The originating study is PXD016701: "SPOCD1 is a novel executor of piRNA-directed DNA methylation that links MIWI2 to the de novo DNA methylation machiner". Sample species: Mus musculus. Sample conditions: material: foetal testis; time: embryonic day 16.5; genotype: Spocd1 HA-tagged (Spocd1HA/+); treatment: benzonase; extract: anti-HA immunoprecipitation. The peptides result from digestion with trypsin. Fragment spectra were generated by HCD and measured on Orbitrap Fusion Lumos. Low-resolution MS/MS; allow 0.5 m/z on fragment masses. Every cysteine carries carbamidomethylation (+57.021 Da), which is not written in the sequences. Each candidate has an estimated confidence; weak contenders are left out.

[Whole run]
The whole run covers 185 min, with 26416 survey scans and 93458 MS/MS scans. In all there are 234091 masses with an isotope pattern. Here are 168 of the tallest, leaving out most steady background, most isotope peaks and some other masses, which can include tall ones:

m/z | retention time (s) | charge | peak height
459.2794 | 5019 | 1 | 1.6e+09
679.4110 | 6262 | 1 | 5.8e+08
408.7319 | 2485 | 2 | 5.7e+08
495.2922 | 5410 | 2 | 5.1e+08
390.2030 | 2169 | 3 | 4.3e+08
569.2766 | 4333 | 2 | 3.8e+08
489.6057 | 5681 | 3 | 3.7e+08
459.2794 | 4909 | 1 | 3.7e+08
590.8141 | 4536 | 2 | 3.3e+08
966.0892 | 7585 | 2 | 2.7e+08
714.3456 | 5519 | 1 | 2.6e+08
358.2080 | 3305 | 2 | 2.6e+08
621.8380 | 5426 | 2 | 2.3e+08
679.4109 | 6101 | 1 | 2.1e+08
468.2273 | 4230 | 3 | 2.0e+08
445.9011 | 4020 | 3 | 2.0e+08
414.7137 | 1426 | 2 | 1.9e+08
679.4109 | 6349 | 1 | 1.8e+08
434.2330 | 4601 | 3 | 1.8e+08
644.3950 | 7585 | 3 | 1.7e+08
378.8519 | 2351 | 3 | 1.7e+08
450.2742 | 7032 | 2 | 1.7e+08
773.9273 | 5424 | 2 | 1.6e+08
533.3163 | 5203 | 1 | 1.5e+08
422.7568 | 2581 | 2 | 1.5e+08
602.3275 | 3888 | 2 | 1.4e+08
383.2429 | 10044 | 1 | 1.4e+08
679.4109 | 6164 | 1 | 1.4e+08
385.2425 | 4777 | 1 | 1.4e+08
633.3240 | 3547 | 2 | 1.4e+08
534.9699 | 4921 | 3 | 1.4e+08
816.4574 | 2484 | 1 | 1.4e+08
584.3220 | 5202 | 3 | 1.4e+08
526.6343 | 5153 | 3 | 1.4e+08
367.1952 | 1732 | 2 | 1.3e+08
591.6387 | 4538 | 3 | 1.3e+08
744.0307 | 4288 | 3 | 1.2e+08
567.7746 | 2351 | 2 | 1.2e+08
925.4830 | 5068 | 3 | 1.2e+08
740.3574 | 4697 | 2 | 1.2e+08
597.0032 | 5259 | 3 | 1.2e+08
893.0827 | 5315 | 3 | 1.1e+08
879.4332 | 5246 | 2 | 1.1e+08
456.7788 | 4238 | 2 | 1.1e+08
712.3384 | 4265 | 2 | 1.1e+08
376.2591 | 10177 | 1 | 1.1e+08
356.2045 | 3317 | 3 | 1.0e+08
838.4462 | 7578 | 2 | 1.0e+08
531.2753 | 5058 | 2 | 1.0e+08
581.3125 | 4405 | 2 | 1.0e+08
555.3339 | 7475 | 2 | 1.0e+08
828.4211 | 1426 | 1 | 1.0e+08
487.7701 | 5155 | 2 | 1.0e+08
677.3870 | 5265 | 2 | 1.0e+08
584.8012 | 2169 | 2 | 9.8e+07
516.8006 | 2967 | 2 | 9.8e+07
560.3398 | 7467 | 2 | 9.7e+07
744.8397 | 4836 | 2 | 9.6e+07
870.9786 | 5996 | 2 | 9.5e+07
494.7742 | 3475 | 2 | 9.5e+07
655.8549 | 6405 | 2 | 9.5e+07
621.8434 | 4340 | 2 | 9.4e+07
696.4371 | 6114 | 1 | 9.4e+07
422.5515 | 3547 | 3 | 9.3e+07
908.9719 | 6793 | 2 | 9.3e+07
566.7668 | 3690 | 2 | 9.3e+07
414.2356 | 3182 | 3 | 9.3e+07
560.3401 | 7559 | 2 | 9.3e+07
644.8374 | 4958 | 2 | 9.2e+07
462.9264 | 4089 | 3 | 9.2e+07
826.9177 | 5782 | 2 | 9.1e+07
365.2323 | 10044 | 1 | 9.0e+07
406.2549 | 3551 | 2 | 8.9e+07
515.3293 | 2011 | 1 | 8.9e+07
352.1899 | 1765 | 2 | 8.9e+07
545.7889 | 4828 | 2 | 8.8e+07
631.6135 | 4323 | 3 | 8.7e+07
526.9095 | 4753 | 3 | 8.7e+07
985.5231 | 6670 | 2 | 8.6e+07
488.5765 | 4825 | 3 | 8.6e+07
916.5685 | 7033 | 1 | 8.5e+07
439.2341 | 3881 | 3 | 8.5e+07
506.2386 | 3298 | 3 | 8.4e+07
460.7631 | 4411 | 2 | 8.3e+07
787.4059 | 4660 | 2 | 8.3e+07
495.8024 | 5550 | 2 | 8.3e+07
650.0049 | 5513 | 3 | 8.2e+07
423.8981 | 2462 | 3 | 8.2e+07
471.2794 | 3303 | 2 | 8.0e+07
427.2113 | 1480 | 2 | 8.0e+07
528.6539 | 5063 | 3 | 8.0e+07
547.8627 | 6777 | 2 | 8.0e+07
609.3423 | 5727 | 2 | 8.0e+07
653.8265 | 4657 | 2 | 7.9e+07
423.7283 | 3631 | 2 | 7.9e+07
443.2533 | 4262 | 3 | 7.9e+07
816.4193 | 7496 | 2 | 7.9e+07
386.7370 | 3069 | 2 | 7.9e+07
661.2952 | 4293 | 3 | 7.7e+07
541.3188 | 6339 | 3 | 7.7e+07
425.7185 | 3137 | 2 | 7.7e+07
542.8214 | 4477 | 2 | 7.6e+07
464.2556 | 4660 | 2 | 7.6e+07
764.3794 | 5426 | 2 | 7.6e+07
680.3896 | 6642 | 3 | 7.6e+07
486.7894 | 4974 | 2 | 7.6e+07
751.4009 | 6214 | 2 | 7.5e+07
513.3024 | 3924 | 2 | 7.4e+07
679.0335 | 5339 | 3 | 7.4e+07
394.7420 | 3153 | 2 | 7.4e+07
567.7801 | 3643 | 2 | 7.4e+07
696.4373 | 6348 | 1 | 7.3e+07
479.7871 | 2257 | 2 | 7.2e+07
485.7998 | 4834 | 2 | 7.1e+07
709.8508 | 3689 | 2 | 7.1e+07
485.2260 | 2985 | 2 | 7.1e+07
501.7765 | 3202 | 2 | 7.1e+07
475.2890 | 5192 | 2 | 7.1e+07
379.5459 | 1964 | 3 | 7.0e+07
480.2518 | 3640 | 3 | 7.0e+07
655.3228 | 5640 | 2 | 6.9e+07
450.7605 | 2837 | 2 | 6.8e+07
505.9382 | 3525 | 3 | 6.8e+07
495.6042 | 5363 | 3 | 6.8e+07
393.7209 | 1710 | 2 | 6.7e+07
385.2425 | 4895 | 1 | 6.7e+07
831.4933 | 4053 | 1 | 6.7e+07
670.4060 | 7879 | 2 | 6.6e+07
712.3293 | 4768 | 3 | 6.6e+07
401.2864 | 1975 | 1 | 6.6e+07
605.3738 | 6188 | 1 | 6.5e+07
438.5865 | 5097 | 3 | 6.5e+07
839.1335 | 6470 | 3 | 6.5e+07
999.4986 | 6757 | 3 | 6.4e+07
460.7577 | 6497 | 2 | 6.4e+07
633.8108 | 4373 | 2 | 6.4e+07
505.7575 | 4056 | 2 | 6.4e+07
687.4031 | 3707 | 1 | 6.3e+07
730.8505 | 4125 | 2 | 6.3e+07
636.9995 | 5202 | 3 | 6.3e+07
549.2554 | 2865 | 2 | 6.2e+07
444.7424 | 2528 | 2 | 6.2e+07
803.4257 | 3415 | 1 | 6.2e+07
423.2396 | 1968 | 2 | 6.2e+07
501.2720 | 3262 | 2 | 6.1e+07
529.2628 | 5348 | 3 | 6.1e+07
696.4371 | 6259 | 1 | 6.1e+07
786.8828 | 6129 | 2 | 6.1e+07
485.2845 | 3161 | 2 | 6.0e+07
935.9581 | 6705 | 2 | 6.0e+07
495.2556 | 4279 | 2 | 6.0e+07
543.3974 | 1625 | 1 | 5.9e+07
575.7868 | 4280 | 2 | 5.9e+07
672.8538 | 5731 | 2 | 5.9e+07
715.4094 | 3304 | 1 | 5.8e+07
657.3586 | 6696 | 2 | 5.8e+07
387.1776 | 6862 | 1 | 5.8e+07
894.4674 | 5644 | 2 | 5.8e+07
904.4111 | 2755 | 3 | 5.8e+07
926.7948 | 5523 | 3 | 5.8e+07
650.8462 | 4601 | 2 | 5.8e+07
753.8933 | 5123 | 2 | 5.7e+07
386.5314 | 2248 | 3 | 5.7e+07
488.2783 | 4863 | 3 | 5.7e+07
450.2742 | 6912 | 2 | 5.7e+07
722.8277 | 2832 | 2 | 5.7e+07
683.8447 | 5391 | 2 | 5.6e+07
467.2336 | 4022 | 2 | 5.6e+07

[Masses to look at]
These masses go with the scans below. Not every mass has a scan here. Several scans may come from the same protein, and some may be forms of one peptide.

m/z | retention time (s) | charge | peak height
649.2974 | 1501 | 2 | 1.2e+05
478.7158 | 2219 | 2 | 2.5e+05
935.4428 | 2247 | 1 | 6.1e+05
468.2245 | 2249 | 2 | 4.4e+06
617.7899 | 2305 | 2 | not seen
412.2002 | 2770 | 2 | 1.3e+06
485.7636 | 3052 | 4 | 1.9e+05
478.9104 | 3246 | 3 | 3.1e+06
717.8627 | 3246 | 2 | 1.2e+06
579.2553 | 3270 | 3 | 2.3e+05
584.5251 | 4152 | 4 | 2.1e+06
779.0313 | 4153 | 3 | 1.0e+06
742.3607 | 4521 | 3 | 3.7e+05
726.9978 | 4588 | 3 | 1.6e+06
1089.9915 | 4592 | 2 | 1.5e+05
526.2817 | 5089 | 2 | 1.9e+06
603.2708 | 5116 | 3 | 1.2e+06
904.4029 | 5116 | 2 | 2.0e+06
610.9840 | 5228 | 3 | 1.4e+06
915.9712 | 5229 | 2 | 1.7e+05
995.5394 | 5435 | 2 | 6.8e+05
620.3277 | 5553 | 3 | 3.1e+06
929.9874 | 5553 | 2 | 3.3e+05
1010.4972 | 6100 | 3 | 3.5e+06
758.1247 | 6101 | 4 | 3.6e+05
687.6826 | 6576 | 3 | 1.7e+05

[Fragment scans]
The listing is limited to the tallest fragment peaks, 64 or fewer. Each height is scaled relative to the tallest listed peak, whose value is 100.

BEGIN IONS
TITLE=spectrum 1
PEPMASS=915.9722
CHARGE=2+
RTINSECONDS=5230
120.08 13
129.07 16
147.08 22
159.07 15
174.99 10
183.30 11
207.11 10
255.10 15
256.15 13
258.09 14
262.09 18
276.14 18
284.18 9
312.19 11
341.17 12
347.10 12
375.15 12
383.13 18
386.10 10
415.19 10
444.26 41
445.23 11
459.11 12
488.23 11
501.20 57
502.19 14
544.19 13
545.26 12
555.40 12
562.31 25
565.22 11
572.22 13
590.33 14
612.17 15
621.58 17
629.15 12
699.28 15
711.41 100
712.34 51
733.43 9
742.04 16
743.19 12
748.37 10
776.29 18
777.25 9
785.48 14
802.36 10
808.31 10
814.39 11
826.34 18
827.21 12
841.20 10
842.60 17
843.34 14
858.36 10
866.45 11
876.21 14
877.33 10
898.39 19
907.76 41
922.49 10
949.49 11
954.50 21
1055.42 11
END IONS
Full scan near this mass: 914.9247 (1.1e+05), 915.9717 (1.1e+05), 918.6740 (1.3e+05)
Assignments:
| m/z | ion |
|---|---|
| 147.08 | y1+ |
| 276.14 | y2+ |
| 347.10 | y3+ |
| 444.26 | y4+ |
| 501.20 | y5+ |
| 711.41 | y7+ |
| 826.34 | y8+ |
| 954.50 | y9+ |
| 1055.42 | y10+ |
| 742.04 | y14++ |
| 785.48 | y15++ |
| 842.60 | y17++ |
| 262.09 | b3+ |
| 590.33 | b7+ |
| 776.29 | b8+ |
| 129.07 | y1-H2O+ |
| 258.09 | y2-H2O+ |
| 459.11 | b6-H2O+ |
| 572.22 | b7-H2O+ |
| 562.31 | a7+ |
| 748.37 | a8+ |
| 907.76 | p-NH3++ |
| 159.07 | imm. W |
| 445.23 | y4+ 13C |
| 502.19 | y5+ 13C |
| 712.34 | y7+ 13C |
| 777.25 | b8+ 13C |
| 827.21 | y8+ 13C |
Ranked matches:
- FGGSAGLWTKDPLGPAEK (secure)
Source protein: Olfactomedin-like protein 3 (Olfml3, Q8BK62)

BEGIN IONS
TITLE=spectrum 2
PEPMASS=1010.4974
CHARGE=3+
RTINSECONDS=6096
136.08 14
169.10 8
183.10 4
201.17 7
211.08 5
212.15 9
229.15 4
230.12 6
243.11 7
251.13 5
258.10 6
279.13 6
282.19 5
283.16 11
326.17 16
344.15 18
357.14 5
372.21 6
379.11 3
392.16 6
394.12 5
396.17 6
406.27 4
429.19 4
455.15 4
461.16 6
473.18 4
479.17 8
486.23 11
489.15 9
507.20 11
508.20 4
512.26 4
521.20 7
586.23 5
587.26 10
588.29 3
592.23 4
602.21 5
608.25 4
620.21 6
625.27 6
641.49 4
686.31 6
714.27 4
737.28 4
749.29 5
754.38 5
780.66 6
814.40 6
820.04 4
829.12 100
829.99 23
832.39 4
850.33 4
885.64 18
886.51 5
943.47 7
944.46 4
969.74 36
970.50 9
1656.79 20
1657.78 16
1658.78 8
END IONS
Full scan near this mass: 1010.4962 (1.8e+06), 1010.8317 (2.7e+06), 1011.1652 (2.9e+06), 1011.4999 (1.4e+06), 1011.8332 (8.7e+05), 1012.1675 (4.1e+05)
Assignments:
| m/z | ion |
|---|---|
| 372.21 | y4+ |
| 429.19 | y5+ |
| 486.23 | y6+ |
| 587.26 | y7+ |
| 686.31 | y8+ |
| 814.40 | y9+ |
| 943.47 | y10+ |
| 780.66 | y15++ |
| 1656.79 | y16+ |
| 829.12 | y16++ |
| 885.64 | y17++ |
| 969.74 | y19++ |
| 229.15 | b2+ |
| 344.15 | b3+ |
| 507.20 | b4+ |
| 620.21 | b5+ |
| 749.29 | b6+ |
| 850.33 | b7+ |
| 258.10 | y3-NH3+ |
| 820.04 | y16-H2O++ |
| 211.08 | b2-H2O+ |
| 326.17 | b3-H2O+ |
| 489.15 | b4-H2O+ |
| 602.21 | b5-H2O+ |
| 832.39 | b7-H2O+ |
| 479.17 | a4+ |
| 592.23 | a5+ |
| 136.08 | imm. Y |
| 508.20 | b4+ 13C |
| 588.29 | y7+ 13C |
| 944.46 | y10+ 13C |
| 1657.78 | y16+ 13C |
Ranked matches:
- EVDYLETQNPALPCVELDEKVTGGPGAK (secure)
Source protein: Olfactomedin-like protein 3 (Olfml3, Q8BK62)

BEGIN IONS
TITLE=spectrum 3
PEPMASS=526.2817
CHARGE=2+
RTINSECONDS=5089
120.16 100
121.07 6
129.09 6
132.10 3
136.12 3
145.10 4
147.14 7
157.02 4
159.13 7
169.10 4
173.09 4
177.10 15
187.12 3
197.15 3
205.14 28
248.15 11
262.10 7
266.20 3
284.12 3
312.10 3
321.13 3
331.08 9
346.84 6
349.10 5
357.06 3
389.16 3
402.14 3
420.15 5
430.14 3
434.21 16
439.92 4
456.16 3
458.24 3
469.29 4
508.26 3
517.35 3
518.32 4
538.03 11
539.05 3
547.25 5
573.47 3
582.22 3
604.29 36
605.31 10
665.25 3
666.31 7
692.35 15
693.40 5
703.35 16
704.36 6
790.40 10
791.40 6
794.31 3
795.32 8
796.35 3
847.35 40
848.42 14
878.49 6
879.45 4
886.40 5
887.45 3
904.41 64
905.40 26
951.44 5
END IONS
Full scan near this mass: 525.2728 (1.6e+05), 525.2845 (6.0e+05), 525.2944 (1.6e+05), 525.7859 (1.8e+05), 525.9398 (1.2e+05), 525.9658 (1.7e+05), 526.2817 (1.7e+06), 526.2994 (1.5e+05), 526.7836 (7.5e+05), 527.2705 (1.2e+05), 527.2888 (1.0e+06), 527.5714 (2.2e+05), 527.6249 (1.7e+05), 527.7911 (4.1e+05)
Assignments:
| m/z | ion |
|---|---|
| 147.14 | y1+ |
| 248.15 | y2+ |
| 434.21 | y3+ |
| 547.25 | y4+ |
| 604.29 | y5+ |
| 703.35 | y6+ |
| 790.40 | y7+ |
| 847.35 | y8+ |
| 904.41 | y9+ |
| 205.14 | b2+ |
| 262.10 | b3+ |
| 349.10 | b4+ |
| 129.09 | y1-H2O+ |
| 886.40 | y9-H2O+ |
| 187.12 | b2-H2O+ |
| 331.08 | b4-H2O+ |
| 430.14 | b5-H2O+ |
| 177.10 | a2+ |
| 321.13 | a4+ |
| 420.15 | a5+ |
| 159.13 | imm. W |
| 605.31 | y5+ 13C |
| 704.36 | y6+ 13C |
| 791.40 | y7+ 13C |
| 848.42 | y8+ 13C |
Ranked matches:
- FGGSVGLWTK (secure)
Source protein: a variant or close relative of Olfactomedin-like protein 3 (Olfml3, Q8BK62)

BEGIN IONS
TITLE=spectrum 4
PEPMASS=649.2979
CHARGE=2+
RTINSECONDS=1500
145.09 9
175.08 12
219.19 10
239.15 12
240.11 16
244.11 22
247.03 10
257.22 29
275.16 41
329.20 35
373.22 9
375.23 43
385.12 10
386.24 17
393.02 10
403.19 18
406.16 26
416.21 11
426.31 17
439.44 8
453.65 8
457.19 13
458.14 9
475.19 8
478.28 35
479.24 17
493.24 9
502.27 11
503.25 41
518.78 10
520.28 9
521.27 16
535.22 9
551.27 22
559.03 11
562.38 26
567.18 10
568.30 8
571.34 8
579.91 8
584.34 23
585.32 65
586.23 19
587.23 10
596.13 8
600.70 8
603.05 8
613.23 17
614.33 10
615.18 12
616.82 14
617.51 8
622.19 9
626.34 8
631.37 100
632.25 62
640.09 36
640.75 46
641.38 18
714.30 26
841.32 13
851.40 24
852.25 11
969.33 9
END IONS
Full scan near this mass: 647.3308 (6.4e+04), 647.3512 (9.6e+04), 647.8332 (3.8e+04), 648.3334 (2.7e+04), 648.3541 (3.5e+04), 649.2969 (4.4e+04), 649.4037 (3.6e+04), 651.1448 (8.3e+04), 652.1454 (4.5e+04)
Assignments:
| m/z | ion |
|---|---|
| 329.20 | y3+ |
| 457.19 | y4+ |
| 714.30 | y6+ |
| 851.40 | y7+ |
| 426.31 | y7++ |
| 518.78 | y9++ |
| 584.34 | b6+ |
| 841.32 | b8+ |
| 969.33 | b9+ |
| 244.11 | b3-H2O+ |
| 567.18 | b6-NH3+ |
| 175.08 | b2+ or y1+ |
| 562.38 | y10++ or b11++ |
| 640.75 | p-H2O++ |
| 852.25 | y7+ 13C |
Ranked matches:
- SSSGQHQEQPGR (secure)
Source protein: Proline-rich coiled-coil 2B (Prrc2b, F8WHT3)

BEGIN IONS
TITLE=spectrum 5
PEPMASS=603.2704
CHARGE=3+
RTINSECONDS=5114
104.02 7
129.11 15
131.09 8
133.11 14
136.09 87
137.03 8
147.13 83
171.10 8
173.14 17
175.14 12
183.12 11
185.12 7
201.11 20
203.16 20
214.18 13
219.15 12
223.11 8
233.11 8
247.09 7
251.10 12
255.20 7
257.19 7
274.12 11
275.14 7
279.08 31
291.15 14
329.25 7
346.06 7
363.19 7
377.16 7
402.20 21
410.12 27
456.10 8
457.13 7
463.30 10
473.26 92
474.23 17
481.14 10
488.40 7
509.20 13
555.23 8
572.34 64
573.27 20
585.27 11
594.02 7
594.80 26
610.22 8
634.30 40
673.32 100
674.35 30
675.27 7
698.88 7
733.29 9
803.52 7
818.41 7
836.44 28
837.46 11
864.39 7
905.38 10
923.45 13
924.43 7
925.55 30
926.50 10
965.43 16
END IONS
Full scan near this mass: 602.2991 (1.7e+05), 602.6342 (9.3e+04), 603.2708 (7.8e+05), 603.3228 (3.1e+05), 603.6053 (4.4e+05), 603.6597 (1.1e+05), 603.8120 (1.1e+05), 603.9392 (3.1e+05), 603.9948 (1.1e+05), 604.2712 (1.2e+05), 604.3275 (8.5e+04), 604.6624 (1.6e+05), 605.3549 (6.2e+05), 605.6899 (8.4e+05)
Assignments:
| m/z | ion |
|---|---|
| 175.14 | y1+ |
| 274.12 | y2+ |
| 402.20 | y3+ |
| 473.26 | y4+ |
| 572.34 | y5+ |
| 673.32 | y6+ |
| 836.44 | y7+ |
| 923.45 | y8+ |
| 279.08 | b2+ |
| 410.12 | b3+ |
| 509.20 | b4+ |
| 610.22 | b5+ |
| 257.19 | y2-NH3+ |
| 818.41 | y7-H2O+ |
| 251.10 | a2+ |
| 481.14 | a4+ |
| 104.02 | imm. M |
| 136.09 | imm. Y |
| 474.23 | y4+ 13C |
| 573.27 | y5+ 13C |
| 674.35 | y6+ 13C |
| 837.46 | y7+ 13C |
| 924.43 | y8+ 13C |
Ranked matches:
- YDMVTDCSYTVAQVR (secure)
Source protein: Olfactomedin-like protein 3 (Olfml3, Q8BK62)

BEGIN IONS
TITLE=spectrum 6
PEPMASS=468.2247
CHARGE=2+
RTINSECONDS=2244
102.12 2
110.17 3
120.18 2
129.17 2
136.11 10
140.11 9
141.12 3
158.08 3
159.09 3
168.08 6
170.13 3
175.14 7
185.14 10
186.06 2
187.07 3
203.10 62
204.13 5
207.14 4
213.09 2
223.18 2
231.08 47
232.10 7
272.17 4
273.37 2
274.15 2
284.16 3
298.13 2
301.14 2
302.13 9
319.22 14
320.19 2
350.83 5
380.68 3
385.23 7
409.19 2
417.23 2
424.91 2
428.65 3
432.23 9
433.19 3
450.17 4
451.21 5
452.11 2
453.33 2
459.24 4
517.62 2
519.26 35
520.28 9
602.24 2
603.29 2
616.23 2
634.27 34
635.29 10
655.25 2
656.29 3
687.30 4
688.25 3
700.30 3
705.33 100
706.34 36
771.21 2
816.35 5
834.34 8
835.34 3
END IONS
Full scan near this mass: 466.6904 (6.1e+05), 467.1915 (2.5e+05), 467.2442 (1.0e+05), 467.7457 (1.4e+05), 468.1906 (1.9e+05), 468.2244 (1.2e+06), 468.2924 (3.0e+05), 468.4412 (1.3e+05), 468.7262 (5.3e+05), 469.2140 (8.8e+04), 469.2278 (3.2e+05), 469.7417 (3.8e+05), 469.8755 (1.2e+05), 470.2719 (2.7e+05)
Assignments:
| m/z | ion |
|---|---|
| 175.14 | y1+ |
| 232.10 | y2+ |
| 319.22 | y3+ |
| 432.23 | y4+ |
| 519.26 | y5+ |
| 634.27 | y6+ |
| 705.33 | y7+ |
| 834.34 | y8+ |
| 231.08 | b2+ |
| 302.13 | b3+ |
| 417.23 | b4+ |
| 158.08 | y1-NH3+ |
| 301.14 | y3-H2O+ |
| 816.35 | y8-H2O+ |
| 213.09 | b2-H2O+ |
| 284.16 | b3-H2O+ |
| 203.10 | a2+ |
| 274.15 | a3+ |
| 433.19 | y4+ 13C |
| 520.28 | y5+ 13C |
| 635.29 | y6+ 13C |
| 706.34 | y7+ 13C |
| 835.34 | y8+ 13C |
Ranked matches:
- TEADSISGR (secure)
Source protein: Olfactomedin-like protein 3 (Olfml3, Q8BK62)

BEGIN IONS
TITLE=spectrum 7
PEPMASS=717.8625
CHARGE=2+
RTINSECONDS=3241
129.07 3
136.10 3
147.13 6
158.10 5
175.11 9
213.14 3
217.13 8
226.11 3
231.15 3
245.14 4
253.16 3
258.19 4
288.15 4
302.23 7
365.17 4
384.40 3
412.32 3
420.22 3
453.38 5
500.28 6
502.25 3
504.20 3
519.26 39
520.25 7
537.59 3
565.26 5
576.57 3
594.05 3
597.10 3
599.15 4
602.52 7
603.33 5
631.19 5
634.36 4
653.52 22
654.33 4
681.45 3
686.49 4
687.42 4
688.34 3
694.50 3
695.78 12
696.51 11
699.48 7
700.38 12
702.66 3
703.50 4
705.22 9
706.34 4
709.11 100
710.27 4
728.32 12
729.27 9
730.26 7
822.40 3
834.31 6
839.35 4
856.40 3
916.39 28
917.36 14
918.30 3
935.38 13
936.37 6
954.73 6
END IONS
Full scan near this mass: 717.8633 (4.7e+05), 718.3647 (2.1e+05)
Relative to scan 6, the neutral mass is about 499.28 Da heavier. Shared peaks include that scan's y1+, y5+, y6+, y7+ and y8+. Shifted by that mass: that scan's b4+ to 916.39 (b8+ here).
Assignments:
| m/z | ion |
|---|---|
| 175.11 | y1+ |
| 519.26 | y5+ |
| 634.36 | y6+ |
| 705.22 | y7+ |
| 834.31 | y8+ |
| 935.38 | y9+ |
| 653.52 | y12++ |
| 231.15 | b2+ |
| 500.28 | b4+ |
| 916.39 | b8+ |
| 158.10 | y1-NH3+ |
| 213.14 | b2-H2O+ |
| 709.11 | p-H2O++ |
| 520.25 | y5+ 13C |
| 706.34 | y7+ 13C |
| 936.37 | y9+ 13C |
Ranked matches:
- ETLRTEADSISGR (secure)
Source protein: Olfactomedin-like protein 3 (Olfml3, Q8BK62)

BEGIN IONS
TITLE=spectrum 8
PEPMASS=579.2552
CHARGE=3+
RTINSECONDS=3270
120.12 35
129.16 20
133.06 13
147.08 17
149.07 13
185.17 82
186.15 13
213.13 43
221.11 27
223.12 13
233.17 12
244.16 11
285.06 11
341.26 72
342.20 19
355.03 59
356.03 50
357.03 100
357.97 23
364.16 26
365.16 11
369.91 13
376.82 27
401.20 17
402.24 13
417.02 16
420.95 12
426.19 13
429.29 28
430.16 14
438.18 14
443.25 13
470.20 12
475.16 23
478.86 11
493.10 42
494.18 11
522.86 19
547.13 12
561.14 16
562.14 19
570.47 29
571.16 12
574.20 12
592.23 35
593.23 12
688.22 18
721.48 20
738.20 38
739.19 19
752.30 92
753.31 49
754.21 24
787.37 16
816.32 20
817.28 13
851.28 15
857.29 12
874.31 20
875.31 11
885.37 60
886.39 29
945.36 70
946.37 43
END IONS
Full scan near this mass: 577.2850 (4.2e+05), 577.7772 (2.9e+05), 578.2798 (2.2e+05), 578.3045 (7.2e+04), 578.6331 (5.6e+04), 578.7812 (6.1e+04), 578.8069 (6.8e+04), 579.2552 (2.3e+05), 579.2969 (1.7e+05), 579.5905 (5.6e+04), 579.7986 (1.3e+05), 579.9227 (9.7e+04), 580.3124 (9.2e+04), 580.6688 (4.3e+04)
Assignments:
| m/z | ion |
|---|---|
| 147.08 | y1+ |
| 364.16 | y3+ |
| 493.10 | y4+ |
| 592.23 | y5+ |
| 752.30 | y6+ |
| 376.82 | y6++ |
| 851.28 | y7+ |
| 426.19 | y7++ |
| 438.18 | b4+ |
| 738.20 | b7+ |
| 369.91 | b7++ |
| 885.37 | b8+ |
| 443.25 | b8++ |
| 475.16 | y4-H2O+ |
| 574.20 | y5-H2O+ |
| 120.12 | imm. F |
| 494.18 | y4+ 13C |
| 593.23 | y5+ 13C |
| 739.19 | b7+ 13C |
| 753.31 | y6+ 13C |
| 886.39 | b8+ 13C |
Ranked matches:
- TQAHQGDFVCVECGK (secure)
Source protein: Zinc finger protein 516 (Znf516, Q7TSH3)

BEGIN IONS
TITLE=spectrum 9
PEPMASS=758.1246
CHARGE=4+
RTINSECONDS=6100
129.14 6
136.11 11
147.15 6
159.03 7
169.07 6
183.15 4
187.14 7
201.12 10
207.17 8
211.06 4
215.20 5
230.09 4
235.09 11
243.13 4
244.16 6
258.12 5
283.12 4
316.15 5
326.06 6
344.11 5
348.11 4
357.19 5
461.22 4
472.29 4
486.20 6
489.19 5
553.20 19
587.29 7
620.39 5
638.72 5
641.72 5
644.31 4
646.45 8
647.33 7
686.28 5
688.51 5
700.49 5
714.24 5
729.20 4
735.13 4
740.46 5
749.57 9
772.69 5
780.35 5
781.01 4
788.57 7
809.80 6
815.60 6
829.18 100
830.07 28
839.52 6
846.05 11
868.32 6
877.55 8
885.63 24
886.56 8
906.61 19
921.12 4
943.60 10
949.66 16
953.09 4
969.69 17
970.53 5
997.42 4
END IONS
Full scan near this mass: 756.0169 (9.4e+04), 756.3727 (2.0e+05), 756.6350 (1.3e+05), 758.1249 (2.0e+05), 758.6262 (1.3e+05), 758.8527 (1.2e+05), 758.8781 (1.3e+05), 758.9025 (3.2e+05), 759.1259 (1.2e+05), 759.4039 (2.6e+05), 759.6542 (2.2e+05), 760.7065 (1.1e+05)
The same neutral mass as scan 2, at another charge and at about the same time. Recurring here: scan 2's b6+, y6+, y7+, y8+, y10+, y16++, y17++ and y19++.
Assignments:
| m/z | ion |
|---|---|
| 147.15 | y1+ |
| 486.20 | y6+ |
| 587.29 | y7+ |
| 686.28 | y8+ |
| 943.60 | y10+ |
| 700.49 | y14++ |
| 829.18 | y16++ |
| 553.20 | y16+++ |
| 885.63 | y17++ |
| 969.69 | y19++ |
| 344.11 | b3+ |
| 620.39 | b5+ |
| 749.57 | b6+ |
| 489.19 | b4-H2O+ |
| 316.15 | a3+ |
| 201.12 | a2+ or y2-NH3+ |
| 136.11 | imm. Y |
Ranked matches:
- EVDYLETQNPALPCVELDEKVTGGPGAK (secure)
Source protein: Olfactomedin-like protein 3 (Olfml3, Q8BK62)

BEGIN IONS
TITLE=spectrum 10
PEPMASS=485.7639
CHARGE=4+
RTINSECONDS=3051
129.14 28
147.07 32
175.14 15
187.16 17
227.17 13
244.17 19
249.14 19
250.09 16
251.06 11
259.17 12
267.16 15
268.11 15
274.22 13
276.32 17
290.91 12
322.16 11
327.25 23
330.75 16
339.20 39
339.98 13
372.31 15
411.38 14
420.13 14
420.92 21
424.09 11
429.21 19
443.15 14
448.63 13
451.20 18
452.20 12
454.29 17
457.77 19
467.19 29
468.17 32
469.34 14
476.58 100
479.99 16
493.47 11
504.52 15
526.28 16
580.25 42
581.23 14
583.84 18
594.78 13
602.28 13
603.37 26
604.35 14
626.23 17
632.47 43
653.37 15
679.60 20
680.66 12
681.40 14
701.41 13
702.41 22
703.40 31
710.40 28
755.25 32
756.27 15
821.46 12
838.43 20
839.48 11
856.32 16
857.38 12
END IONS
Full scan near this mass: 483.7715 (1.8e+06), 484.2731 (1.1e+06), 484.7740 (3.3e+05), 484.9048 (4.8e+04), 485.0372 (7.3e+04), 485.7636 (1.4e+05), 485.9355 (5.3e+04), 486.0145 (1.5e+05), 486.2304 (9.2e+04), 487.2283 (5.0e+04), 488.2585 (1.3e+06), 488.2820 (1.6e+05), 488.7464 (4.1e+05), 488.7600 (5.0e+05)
Assignments:
| m/z | ion |
|---|---|
| 147.07 | y1+ |
| 244.17 | y2+ |
| 372.31 | y3+ |
| 443.15 | y4+ |
| 653.37 | y6+ |
| 710.40 | y7+ |
| 583.84 | y12++ |
| 632.47 | y13++ |
| 681.40 | y14++ |
| 451.20 | b5+ |
| 580.25 | b6+ |
| 339.20 | b7++ |
| 467.19 | b10++ |
| 227.17 | y2-NH3+ |
| 821.46 | y8-NH3+ |
| 129.14 | b2+ or y1-H2O+ |
| 838.43 | y8+ or y17++ |
| 581.23 | b6+ 13C |
Ranked matches:
- AGHGQEPPSAAVQGPLAKPK (secure)
Source protein: Zinc finger protein 516 (Znf516, Q7TSH3)

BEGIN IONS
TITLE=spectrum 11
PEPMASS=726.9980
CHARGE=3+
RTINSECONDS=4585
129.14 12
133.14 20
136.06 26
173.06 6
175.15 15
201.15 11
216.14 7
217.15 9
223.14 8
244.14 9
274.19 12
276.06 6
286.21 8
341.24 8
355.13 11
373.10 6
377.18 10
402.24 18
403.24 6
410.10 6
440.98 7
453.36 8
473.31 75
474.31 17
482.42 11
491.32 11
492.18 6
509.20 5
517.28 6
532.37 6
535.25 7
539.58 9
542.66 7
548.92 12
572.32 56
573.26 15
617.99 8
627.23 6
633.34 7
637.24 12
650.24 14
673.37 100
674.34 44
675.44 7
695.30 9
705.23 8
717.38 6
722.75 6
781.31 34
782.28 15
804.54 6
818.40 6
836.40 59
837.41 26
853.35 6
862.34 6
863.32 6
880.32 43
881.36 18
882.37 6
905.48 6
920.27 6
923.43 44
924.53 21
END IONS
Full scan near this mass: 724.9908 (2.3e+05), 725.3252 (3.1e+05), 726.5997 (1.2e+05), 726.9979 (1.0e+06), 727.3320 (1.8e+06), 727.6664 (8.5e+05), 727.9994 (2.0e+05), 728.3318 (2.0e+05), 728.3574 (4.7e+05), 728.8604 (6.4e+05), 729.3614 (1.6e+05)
Against scan 5, the neutral mass is about 371.18 Da heavier. Shared peaks include that scan's y1+, y2+, y3+, y4+, y5+, y6+, y7+ and y8+. Moved by the same mass: that scan's b3+ to 781.31 (b6+ here), b4+ to 880.32 (b7+ here).
Assignments:
| m/z | ion |
|---|---|
| 175.15 | y1+ |
| 274.19 | y2+ |
| 402.24 | y3+ |
| 473.31 | y4+ |
| 572.32 | y5+ |
| 673.37 | y6+ |
| 836.40 | y7+ |
| 923.43 | y8+ |
| 244.14 | b2+ |
| 535.25 | b4+ |
| 781.31 | b6+ |
| 880.32 | b7+ |
| 491.32 | b8++ |
| 548.92 | b9++ |
| 804.54 | b13++ |
| 818.40 | y7-H2O+ |
| 905.48 | y8-H2O+ |
| 355.13 | b3-NH3+ |
| 517.28 | b4-H2O+ |
| 862.34 | b7-H2O+ |
| 216.14 | a2+ |
| 650.24 | b5+ or y11++ |
| 136.06 | imm. Y |
| 403.24 | y3+ 13C |
| 474.31 | y4+ 13C |
| 573.26 | y5+ 13C |
| 674.34 | y6+ 13C |
| 782.28 | b6+ 13C |
| 837.41 | y7+ 13C |
| 881.36 | b7+ 13C |
| 924.53 | y8+ 13C |
Ranked matches:
- NEKYDMVTDCSYTVAQVR (secure)
Source protein: Olfactomedin-like protein 3 (Olfml3, Q8BK62)

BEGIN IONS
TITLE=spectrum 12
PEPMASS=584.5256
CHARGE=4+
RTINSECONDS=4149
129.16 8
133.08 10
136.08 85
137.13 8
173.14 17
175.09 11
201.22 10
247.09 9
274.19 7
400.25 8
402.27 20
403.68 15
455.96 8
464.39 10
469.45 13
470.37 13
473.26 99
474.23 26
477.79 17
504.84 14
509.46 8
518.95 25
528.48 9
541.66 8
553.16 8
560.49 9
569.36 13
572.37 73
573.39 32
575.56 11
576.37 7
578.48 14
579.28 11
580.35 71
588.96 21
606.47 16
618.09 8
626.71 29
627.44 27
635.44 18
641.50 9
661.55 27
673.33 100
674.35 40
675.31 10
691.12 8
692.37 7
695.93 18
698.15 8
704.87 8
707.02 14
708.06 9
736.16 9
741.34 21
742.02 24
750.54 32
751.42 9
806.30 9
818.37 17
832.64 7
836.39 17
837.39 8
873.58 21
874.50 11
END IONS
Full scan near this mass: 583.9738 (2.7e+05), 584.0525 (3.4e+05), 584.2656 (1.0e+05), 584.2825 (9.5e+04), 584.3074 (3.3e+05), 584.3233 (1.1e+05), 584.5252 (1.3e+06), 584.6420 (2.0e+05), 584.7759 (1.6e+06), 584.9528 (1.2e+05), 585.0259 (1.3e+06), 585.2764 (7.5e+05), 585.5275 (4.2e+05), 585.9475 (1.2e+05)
Relative to scan 11, the neutral mass is about 156.10 Da heavier. The peaks in common include that scan's y1+, y2+, y3+, y4+, y5+, y6+ and y7+. Shifted by that mass, divided by the ion's charge: that scan's b2+ to 400.25 (b3+ here), b8++ to 569.36 (b9++ here), b9++ to 626.71 (b10++ here).
Assignments:
| m/z | ion |
|---|---|
| 175.09 | y1+ |
| 274.19 | y2+ |
| 402.27 | y3+ |
| 473.26 | y4+ |
| 572.37 | y5+ |
| 673.33 | y6+ |
| 836.39 | y7+ |
| 400.25 | b3+ |
| 806.30 | b6+ |
| 403.68 | b6++ |
| 469.45 | b7++ |
| 518.95 | b8++ |
| 569.36 | b9++ |
| 626.71 | b10++ |
| 707.02 | b11++ |
| 750.54 | b12++ |
| 741.34 | b12-H2O++ |
| 129.16 | a1+ |
| 580.35 | p-H2O++++ |
| 136.08 | imm. Y |
| 474.23 | y4+ 13C |
| 573.39 | y5+ 13C |
| 674.35 | y6+ 13C |
| 837.39 | y7+ 13C |
Ranked matches:
- RNEKYDMVTDCSYTVAQVR (secure)
Source protein: Olfactomedin-like protein 3 (Olfml3, Q8BK62)

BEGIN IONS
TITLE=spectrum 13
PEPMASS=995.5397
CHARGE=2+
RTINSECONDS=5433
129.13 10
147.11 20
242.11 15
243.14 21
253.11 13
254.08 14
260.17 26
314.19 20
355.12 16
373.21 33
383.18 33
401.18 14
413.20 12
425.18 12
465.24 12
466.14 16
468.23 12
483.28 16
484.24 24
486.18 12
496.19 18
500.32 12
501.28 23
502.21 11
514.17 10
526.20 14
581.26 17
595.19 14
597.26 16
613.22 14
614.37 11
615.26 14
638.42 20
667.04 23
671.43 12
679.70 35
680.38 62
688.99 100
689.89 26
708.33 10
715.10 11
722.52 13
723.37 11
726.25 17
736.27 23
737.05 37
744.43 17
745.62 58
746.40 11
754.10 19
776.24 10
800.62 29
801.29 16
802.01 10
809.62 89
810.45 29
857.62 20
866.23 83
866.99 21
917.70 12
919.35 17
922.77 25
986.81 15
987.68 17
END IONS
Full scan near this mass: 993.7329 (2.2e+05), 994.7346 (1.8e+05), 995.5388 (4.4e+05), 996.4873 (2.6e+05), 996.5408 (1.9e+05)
Assignments:
| m/z | ion |
|---|---|
| 147.11 | y1+ |
| 260.17 | y2+ |
| 373.21 | y3+ |
| 501.28 | y4+ |
| 917.70 | y19++ |
| 254.08 | b2+ |
| 465.24 | b5+ |
| 919.35 | b11+ |
| 688.99 | b15++ |
| 745.62 | b16++ |
| 809.62 | b17++ |
| 866.23 | b18++ |
| 242.11 | y2-H2O+ |
| 243.14 | y2-NH3+ |
| 483.28 | y4-H2O+ |
| 484.24 | y4-NH3+ |
| 129.13 | a1+ or y1-H2O+ |
| 986.81 | p-H2O++ |
Ranked matches:
- RPPGGPGGGGELENTLQLIK (secure)
Source protein: Olfactomedin-like protein 3 (Olfml3, Q8BK62)

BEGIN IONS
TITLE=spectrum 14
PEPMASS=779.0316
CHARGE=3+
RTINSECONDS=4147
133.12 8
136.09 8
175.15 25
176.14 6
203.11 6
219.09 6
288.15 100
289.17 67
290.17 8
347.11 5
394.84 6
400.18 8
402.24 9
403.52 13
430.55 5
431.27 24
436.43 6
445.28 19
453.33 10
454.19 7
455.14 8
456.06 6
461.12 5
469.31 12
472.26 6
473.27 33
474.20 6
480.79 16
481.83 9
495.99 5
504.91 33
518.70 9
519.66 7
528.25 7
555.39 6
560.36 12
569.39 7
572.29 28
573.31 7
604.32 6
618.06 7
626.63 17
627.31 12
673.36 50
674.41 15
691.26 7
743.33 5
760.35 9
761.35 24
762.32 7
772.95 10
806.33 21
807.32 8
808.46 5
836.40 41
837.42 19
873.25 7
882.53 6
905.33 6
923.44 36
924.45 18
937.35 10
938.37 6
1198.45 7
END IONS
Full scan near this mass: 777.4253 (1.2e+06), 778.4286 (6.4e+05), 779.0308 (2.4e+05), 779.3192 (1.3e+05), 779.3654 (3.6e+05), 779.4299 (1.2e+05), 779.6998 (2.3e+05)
Same neutral mass as scan 12, at another charge and at about the same time. The peaks in common include scan 12's b9++, b10++, y1+, y3+, y4+, y5+, y6+ and y7+.
Assignments:
| m/z | ion |
|---|---|
| 175.15 | y1+ |
| 402.24 | y3+ |
| 473.27 | y4+ |
| 572.29 | y5+ |
| 673.36 | y6+ |
| 836.40 | y7+ |
| 923.44 | y8+ |
| 1198.45 | y10+ |
| 400.18 | b3+ |
| 528.25 | b4+ |
| 691.26 | b5+ |
| 806.33 | b6+ |
| 403.52 | b6++ |
| 937.35 | b7+ |
| 469.31 | b7++ |
| 518.70 | b8++ |
| 569.39 | b9++ |
| 626.63 | b10++ |
| 882.53 | b14++ |
| 455.14 | y4-H2O+ |
| 560.36 | b9-H2O++ |
| 772.95 | p-H2O+++ |
| 474.20 | y4+ 13C |
| 573.31 | y5+ 13C |
| 674.41 | y6+ 13C |
| 807.32 | b6+ 13C |
| 837.42 | y7+ 13C |
| 924.45 | y8+ 13C |
| 938.37 | b7+ 13C |
Ranked matches:
- RNEKYDMVTDCSYTVAQVR (secure)
Source protein: Olfactomedin-like protein 3 (Olfml3, Q8BK62)

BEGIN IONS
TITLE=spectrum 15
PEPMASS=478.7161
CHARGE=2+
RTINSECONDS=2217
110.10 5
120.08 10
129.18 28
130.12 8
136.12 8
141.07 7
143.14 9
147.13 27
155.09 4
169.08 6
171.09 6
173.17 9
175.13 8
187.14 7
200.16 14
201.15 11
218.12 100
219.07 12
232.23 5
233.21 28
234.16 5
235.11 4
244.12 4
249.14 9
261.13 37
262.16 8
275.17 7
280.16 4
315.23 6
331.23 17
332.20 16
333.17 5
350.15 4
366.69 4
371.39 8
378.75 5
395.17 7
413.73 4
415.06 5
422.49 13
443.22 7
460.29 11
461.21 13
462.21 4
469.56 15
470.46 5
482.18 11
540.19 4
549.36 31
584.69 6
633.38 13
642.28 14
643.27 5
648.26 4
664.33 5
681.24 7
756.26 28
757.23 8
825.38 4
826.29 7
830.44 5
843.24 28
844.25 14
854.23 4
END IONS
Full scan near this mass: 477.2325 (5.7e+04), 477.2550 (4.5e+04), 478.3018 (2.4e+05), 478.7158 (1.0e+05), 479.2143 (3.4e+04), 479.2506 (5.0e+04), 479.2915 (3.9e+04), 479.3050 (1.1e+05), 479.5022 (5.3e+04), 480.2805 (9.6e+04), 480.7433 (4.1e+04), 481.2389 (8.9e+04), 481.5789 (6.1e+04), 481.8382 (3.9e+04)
Assignments:
| m/z | ion |
|---|---|
| 175.13 | y1+ |
| 232.23 | y2+ |
| 395.17 | y3+ |
| 482.18 | y4+ |
| 642.28 | y5+ |
| 756.26 | y6+ |
| 378.75 | y6++ |
| 843.24 | y7+ |
| 315.23 | b3+ |
| 825.38 | y7-H2O+ |
| 826.29 | y7-NH3+ |
| 173.17 | a2+ |
| 469.56 | p-H2O++ |
| 136.12 | imm. Y |
| 643.27 | y5+ 13C |
| 757.23 | y6+ 13C |
| 844.25 | y7+ 13C |
Ranked matches:
- LSNCSYGR (secure)
Source protein: Proline-rich coiled-coil 2B (Prrc2b, F8WHT3)

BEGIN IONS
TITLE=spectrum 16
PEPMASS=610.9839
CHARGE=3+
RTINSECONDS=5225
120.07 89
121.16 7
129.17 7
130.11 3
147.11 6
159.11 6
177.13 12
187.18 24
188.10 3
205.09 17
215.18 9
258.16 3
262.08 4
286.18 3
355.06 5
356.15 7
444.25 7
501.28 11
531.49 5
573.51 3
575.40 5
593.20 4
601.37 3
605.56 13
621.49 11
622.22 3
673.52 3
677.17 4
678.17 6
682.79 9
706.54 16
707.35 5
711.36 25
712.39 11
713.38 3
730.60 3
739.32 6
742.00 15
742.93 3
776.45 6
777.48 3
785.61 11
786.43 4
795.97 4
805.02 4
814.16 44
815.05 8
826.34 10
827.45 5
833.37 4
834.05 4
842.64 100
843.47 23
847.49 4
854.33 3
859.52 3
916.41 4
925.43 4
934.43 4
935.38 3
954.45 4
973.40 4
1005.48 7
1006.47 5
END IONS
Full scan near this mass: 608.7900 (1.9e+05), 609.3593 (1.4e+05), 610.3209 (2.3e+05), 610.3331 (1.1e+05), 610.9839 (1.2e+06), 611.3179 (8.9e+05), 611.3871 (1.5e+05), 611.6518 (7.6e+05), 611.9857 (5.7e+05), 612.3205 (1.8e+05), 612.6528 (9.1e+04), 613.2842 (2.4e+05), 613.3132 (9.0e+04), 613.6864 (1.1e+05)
The same neutral mass as scan 1, at another charge and at about the same time. Shared peaks include scan 1's y4+, y5+, y7+, y8+, y9+, y14++, y15++ and y17++.
Assignments:
| m/z | ion |
|---|---|
| 147.11 | y1+ |
| 444.25 | y4+ |
| 501.28 | y5+ |
| 711.36 | y7+ |
| 356.15 | y7++ |
| 826.34 | y8+ |
| 954.45 | y9+ |
| 621.49 | y11++ |
| 706.54 | y13++ |
| 742.00 | y14++ |
| 785.61 | y15++ |
| 814.16 | y16++ |
| 842.64 | y17++ |
| 205.09 | b2+ |
| 262.08 | b3+ |
| 1005.48 | b10+ |
| 258.16 | y2-H2O+ |
| 187.18 | b2-H2O+ |
| 177.13 | a2+ |
| 120.07 | imm. F |
| 159.11 | imm. W |
| 712.39 | y7+ 13C |
| 827.45 | y8+ 13C |
| 1006.47 | b10+ 13C |
Ranked matches:
- FGGSAGLWTKDPLGPAEK (secure)
Source protein: Olfactomedin-like protein 3 (Olfml3, Q8BK62)

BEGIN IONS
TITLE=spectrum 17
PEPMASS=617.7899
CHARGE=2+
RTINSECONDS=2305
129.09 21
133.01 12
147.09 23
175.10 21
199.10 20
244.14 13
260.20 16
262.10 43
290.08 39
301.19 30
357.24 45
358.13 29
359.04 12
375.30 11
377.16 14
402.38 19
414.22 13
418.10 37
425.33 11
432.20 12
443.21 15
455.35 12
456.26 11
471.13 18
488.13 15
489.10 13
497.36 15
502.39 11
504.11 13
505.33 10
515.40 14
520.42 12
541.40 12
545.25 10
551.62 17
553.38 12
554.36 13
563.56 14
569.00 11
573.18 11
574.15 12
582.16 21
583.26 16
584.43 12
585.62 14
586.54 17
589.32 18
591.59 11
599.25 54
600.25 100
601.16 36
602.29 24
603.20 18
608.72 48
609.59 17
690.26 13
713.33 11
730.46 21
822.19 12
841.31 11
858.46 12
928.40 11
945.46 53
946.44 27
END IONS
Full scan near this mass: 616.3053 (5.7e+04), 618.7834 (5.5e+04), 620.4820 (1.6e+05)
Assignments:
| m/z | ion |
|---|---|
| 147.09 | y1+ |
| 260.20 | y2+ |
| 357.24 | y3+ |
| 515.40 | y5+ |
| 602.29 | y6+ |
| 730.46 | y7+ |
| 858.46 | y8+ |
| 945.46 | y9+ |
| 290.08 | b2+ |
| 377.16 | b3+ |
| 129.09 | y1-H2O+ |
| 713.33 | y7-NH3+ |
| 488.13 | b4-NH3+ |
| 133.01 | a1+ |
| 262.10 | a2+ |
| 608.72 | p-H2O++ |
| 946.44 | y9+ 13C |
Ranked matches:
- CESQQSGTPLK (secure)
Source protein: Proline-rich coiled-coil 2B (Prrc2b, F8WHT3)

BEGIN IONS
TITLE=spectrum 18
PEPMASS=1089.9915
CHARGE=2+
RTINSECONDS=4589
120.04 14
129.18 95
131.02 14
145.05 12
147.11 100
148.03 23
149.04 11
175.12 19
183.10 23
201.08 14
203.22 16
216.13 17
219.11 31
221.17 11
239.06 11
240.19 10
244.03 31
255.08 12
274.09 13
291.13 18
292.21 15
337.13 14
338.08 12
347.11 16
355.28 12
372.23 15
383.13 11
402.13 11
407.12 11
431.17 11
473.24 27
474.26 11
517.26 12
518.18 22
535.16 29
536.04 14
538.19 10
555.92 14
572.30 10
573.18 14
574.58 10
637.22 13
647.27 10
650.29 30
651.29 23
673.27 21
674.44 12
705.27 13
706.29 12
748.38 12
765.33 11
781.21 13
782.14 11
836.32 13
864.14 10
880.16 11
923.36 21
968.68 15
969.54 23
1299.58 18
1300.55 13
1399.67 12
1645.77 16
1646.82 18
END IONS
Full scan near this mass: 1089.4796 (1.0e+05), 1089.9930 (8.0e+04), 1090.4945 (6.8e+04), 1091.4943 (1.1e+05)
The same neutral mass as scan 11, in a different charge state and at about the same time. Recurring here: that scan's y1+, y2+, y3+, y4+, y5+, y6+, y7+ and y8+.
Assignments:
| m/z | ion |
|---|---|
| 175.12 | y1+ |
| 274.09 | y2+ |
| 402.13 | y3+ |
| 473.24 | y4+ |
| 572.30 | y5+ |
| 673.27 | y6+ |
| 836.32 | y7+ |
| 923.36 | y8+ |
| 1299.58 | y11+ |
| 765.33 | y13++ |
| 968.68 | y16++ |
| 244.03 | b2+ |
| 372.23 | b3+ |
| 535.16 | b4+ |
| 650.29 | b5+ |
| 781.21 | b6+ |
| 880.16 | b7+ |
| 355.28 | b3-NH3+ |
| 517.26 | b4-H2O+ |
| 518.18 | b4-NH3+ |
| 216.13 | a2+ |
| 474.26 | y4+ 13C |
| 536.04 | b4+ 13C |
| 674.44 | y6+ 13C |
| 1300.55 | y11+ 13C |
Ranked matches:
- NEKYDMVTDCSYTVAQVR (secure)
Source protein: Olfactomedin-like protein 3 (Olfml3, Q8BK62)

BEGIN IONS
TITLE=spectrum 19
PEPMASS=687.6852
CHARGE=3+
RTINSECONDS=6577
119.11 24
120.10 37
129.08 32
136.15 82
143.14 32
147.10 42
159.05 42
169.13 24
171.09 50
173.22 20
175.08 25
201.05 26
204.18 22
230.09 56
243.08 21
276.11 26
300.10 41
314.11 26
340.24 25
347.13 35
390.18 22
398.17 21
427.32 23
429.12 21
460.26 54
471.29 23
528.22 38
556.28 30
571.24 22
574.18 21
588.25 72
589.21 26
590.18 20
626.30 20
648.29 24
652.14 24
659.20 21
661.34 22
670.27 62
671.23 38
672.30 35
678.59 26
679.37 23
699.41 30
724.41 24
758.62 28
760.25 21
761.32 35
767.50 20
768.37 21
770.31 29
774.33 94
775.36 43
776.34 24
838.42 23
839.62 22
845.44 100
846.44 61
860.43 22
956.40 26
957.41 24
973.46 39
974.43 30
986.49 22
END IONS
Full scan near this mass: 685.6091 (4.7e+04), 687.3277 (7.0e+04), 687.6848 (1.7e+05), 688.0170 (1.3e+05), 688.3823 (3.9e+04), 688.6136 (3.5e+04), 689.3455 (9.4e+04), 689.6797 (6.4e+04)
Assignments:
| m/z | ion |
|---|---|
| 175.08 | y1+ |
| 276.11 | y2+ |
| 347.13 | y3+ |
| 460.26 | y4+ |
| 588.25 | y5+ |
| 774.33 | y6+ |
| 845.44 | y7+ |
| 973.46 | y8+ |
| 767.50 | y13++ |
| 171.09 | b2+ |
| 300.10 | b3+ |
| 528.22 | b5+ |
| 724.41 | b7+ |
| 838.42 | b8+ |
| 571.24 | y5-NH3+ |
| 956.40 | y8-NH3+ |
| 143.14 | a2+ |
| 136.15 | imm. Y |
| 159.05 | imm. W |
| 589.21 | y5+ 13C |
| 775.36 | y6+ 13C |
| 846.44 | y7+ 13C |
| 974.43 | y8+ 13C |
Ranked matches:
- VAELDPVNSYQAWQLATR (secure)
Source protein: Zinc finger protein 516 (Znf516, Q7TSH3)

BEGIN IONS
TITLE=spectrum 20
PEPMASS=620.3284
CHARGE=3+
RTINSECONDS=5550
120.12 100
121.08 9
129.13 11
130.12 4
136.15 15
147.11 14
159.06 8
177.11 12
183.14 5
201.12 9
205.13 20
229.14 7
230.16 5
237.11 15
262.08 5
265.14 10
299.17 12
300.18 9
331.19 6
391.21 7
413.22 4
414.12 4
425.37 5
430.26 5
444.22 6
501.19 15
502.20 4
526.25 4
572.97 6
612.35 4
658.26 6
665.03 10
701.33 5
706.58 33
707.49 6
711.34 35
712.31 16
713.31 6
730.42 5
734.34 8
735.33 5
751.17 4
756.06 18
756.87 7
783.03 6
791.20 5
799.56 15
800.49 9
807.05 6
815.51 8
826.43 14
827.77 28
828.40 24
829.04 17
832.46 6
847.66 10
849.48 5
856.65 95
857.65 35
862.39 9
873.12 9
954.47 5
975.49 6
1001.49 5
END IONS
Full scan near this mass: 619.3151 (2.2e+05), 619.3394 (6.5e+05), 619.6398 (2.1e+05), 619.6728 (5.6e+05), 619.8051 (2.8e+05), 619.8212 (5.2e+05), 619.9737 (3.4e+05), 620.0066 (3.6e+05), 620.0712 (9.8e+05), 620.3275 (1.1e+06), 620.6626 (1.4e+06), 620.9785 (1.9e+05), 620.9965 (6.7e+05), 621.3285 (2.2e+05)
Against scan 3, the neutral mass is about 807.41 Da heavier. The peaks in common include scan 3's b2+, b3+ and y1+.
Assignments:
| m/z | ion |
|---|---|
| 147.11 | y1+ |
| 444.22 | y4+ |
| 501.19 | y5+ |
| 711.34 | y7+ |
| 826.43 | y8+ |
| 954.47 | y9+ |
| 706.58 | y13++ |
| 756.06 | y14++ |
| 799.56 | y15++ |
| 827.77 | y16++ |
| 856.65 | y17++ |
| 205.13 | b2+ |
| 262.08 | b3+ |
| 129.13 | y1-H2O+ |
| 612.35 | y11-H2O++ |
| 331.19 | b4-H2O+ |
| 430.26 | b5-H2O+ |
| 177.11 | a2+ |
| 120.12 | imm. F |
| 159.06 | imm. W |
| 502.20 | y5+ 13C |
| 712.31 | y7+ 13C |
Ranked matches:
- FGGSVGLWTKDPLGPAEK (secure)
Source protein: a variant or close relative of Olfactomedin-like protein 3 (Olfml3, Q8BK62)

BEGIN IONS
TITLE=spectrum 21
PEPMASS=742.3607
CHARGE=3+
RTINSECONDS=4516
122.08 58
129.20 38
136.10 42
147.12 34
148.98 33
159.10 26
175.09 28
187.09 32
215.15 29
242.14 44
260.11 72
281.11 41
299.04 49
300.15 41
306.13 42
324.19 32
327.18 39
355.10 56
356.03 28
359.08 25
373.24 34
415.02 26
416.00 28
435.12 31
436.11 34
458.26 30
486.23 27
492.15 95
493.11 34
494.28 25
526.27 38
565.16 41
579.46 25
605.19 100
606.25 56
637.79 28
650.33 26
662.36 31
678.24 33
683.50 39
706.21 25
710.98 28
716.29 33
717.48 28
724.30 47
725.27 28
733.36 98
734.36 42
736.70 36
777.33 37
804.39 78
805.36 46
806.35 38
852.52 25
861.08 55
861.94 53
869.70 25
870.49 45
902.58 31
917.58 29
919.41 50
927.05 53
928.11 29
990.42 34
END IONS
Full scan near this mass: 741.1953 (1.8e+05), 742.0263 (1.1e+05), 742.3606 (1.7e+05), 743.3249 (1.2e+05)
Assignments:
| m/z | ion |
|---|---|
| 175.09 | y1+ |
| 306.13 | y2+ |
| 435.12 | y3+ |
| 492.15 | y4+ |
| 605.19 | y5+ |
| 733.36 | y6+ |
| 804.39 | y7+ |
| 990.42 | y9+ |
| 777.33 | y14++ |
| 869.70 | y16++ |
| 159.10 | b2+ |
| 260.11 | b3+ |
| 373.24 | b4+ |
| 486.23 | b5+ |
| 710.98 | b14++ |
| 917.58 | y17-H2O++ |
| 919.41 | b9-H2O+ |
| 458.26 | a5+ |
| 637.79 | b13-NH3++ or b13-H2O++ |
| 493.11 | y4+ 13C |
| 734.36 | y6+ 13C |
| 805.36 | y7+ 13C |
Ranked matches:
- TGTLIQGHEPEAGEAQLGEMR with an M+1 precursor (secure)
Source protein: Zinc finger protein 516 (Znf516, Q7TSH3)

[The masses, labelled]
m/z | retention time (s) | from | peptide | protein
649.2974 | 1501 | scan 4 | SSSGQHQEQPGR | Prrc2b
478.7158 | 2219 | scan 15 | LSNCSYGR | Prrc2b
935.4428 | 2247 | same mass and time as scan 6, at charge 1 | TEADSISGR | Olfml3
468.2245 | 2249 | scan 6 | TEADSISGR | Olfml3
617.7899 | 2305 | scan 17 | CESQQSGTPLK | Prrc2b
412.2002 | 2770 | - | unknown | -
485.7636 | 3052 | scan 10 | AGHGQEPPSAAVQGPLAKPK | Znf516
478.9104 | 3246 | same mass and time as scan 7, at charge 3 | ETLRTEADSISGR | Olfml3
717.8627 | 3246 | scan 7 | ETLRTEADSISGR | Olfml3
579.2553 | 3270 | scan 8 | TQAHQGDFVCVECGK | Znf516
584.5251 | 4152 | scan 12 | RNEKYDMVTDCSYTVAQVR | Olfml3
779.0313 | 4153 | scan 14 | RNEKYDMVTDCSYTVAQVR | Olfml3
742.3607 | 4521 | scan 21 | TGTLIQGHEPEAGEAQLGEMR with an M+1 precursor | Znf516
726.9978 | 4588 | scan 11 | NEKYDMVTDCSYTVAQVR | Olfml3
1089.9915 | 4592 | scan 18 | NEKYDMVTDCSYTVAQVR | Olfml3
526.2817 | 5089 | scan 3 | FGGSVGLWTK | a variant or close relative of Olfml3
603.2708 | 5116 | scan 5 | YDMVTDCSYTVAQVR | Olfml3
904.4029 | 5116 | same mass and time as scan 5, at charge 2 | YDMVTDCSYTVAQVR | Olfml3
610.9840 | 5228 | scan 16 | FGGSAGLWTKDPLGPAEK | Olfml3
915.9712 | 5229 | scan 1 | FGGSAGLWTKDPLGPAEK | Olfml3
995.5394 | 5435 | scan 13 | RPPGGPGGGGELENTLQLIK | Olfml3
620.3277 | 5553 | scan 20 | FGGSVGLWTKDPLGPAEK | a variant or close relative of Olfml3
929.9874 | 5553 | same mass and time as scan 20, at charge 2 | FGGSVGLWTKDPLGPAEK | a variant or close relative of Olfml3
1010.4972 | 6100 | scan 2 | EVDYLETQNPALPCVELDEKVTGGPGAK | Olfml3
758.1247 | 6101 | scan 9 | EVDYLETQNPALPCVELDEKVTGGPGAK | Olfml3
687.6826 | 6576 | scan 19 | VAELDPVNSYQAWQLATR | Znf516

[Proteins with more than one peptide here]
- Scans 1, 2, 3, 5, 6, 7, 9, 11, 12, 13, 14, 16, 18 and 20: 10 peptides of Olfactomedin-like protein 3 (Olfml3, Q8BK62) or of its close relatives.
- Scans 4, 15 and 17: 3 peptides of Proline-rich coiled-coil 2B (Prrc2b, F8WHT3). These scans cover residues 941-952, 1219-1226 and 1466-1476 of its 2230 residues.
- Scans 8, 10, 19 and 21: 4 peptides of Zinc finger protein 516 (Znf516, Q7TSH3). These scans cover residues 86-106, 396-413, 883-902 and 1085-1099 of its 1157 residues.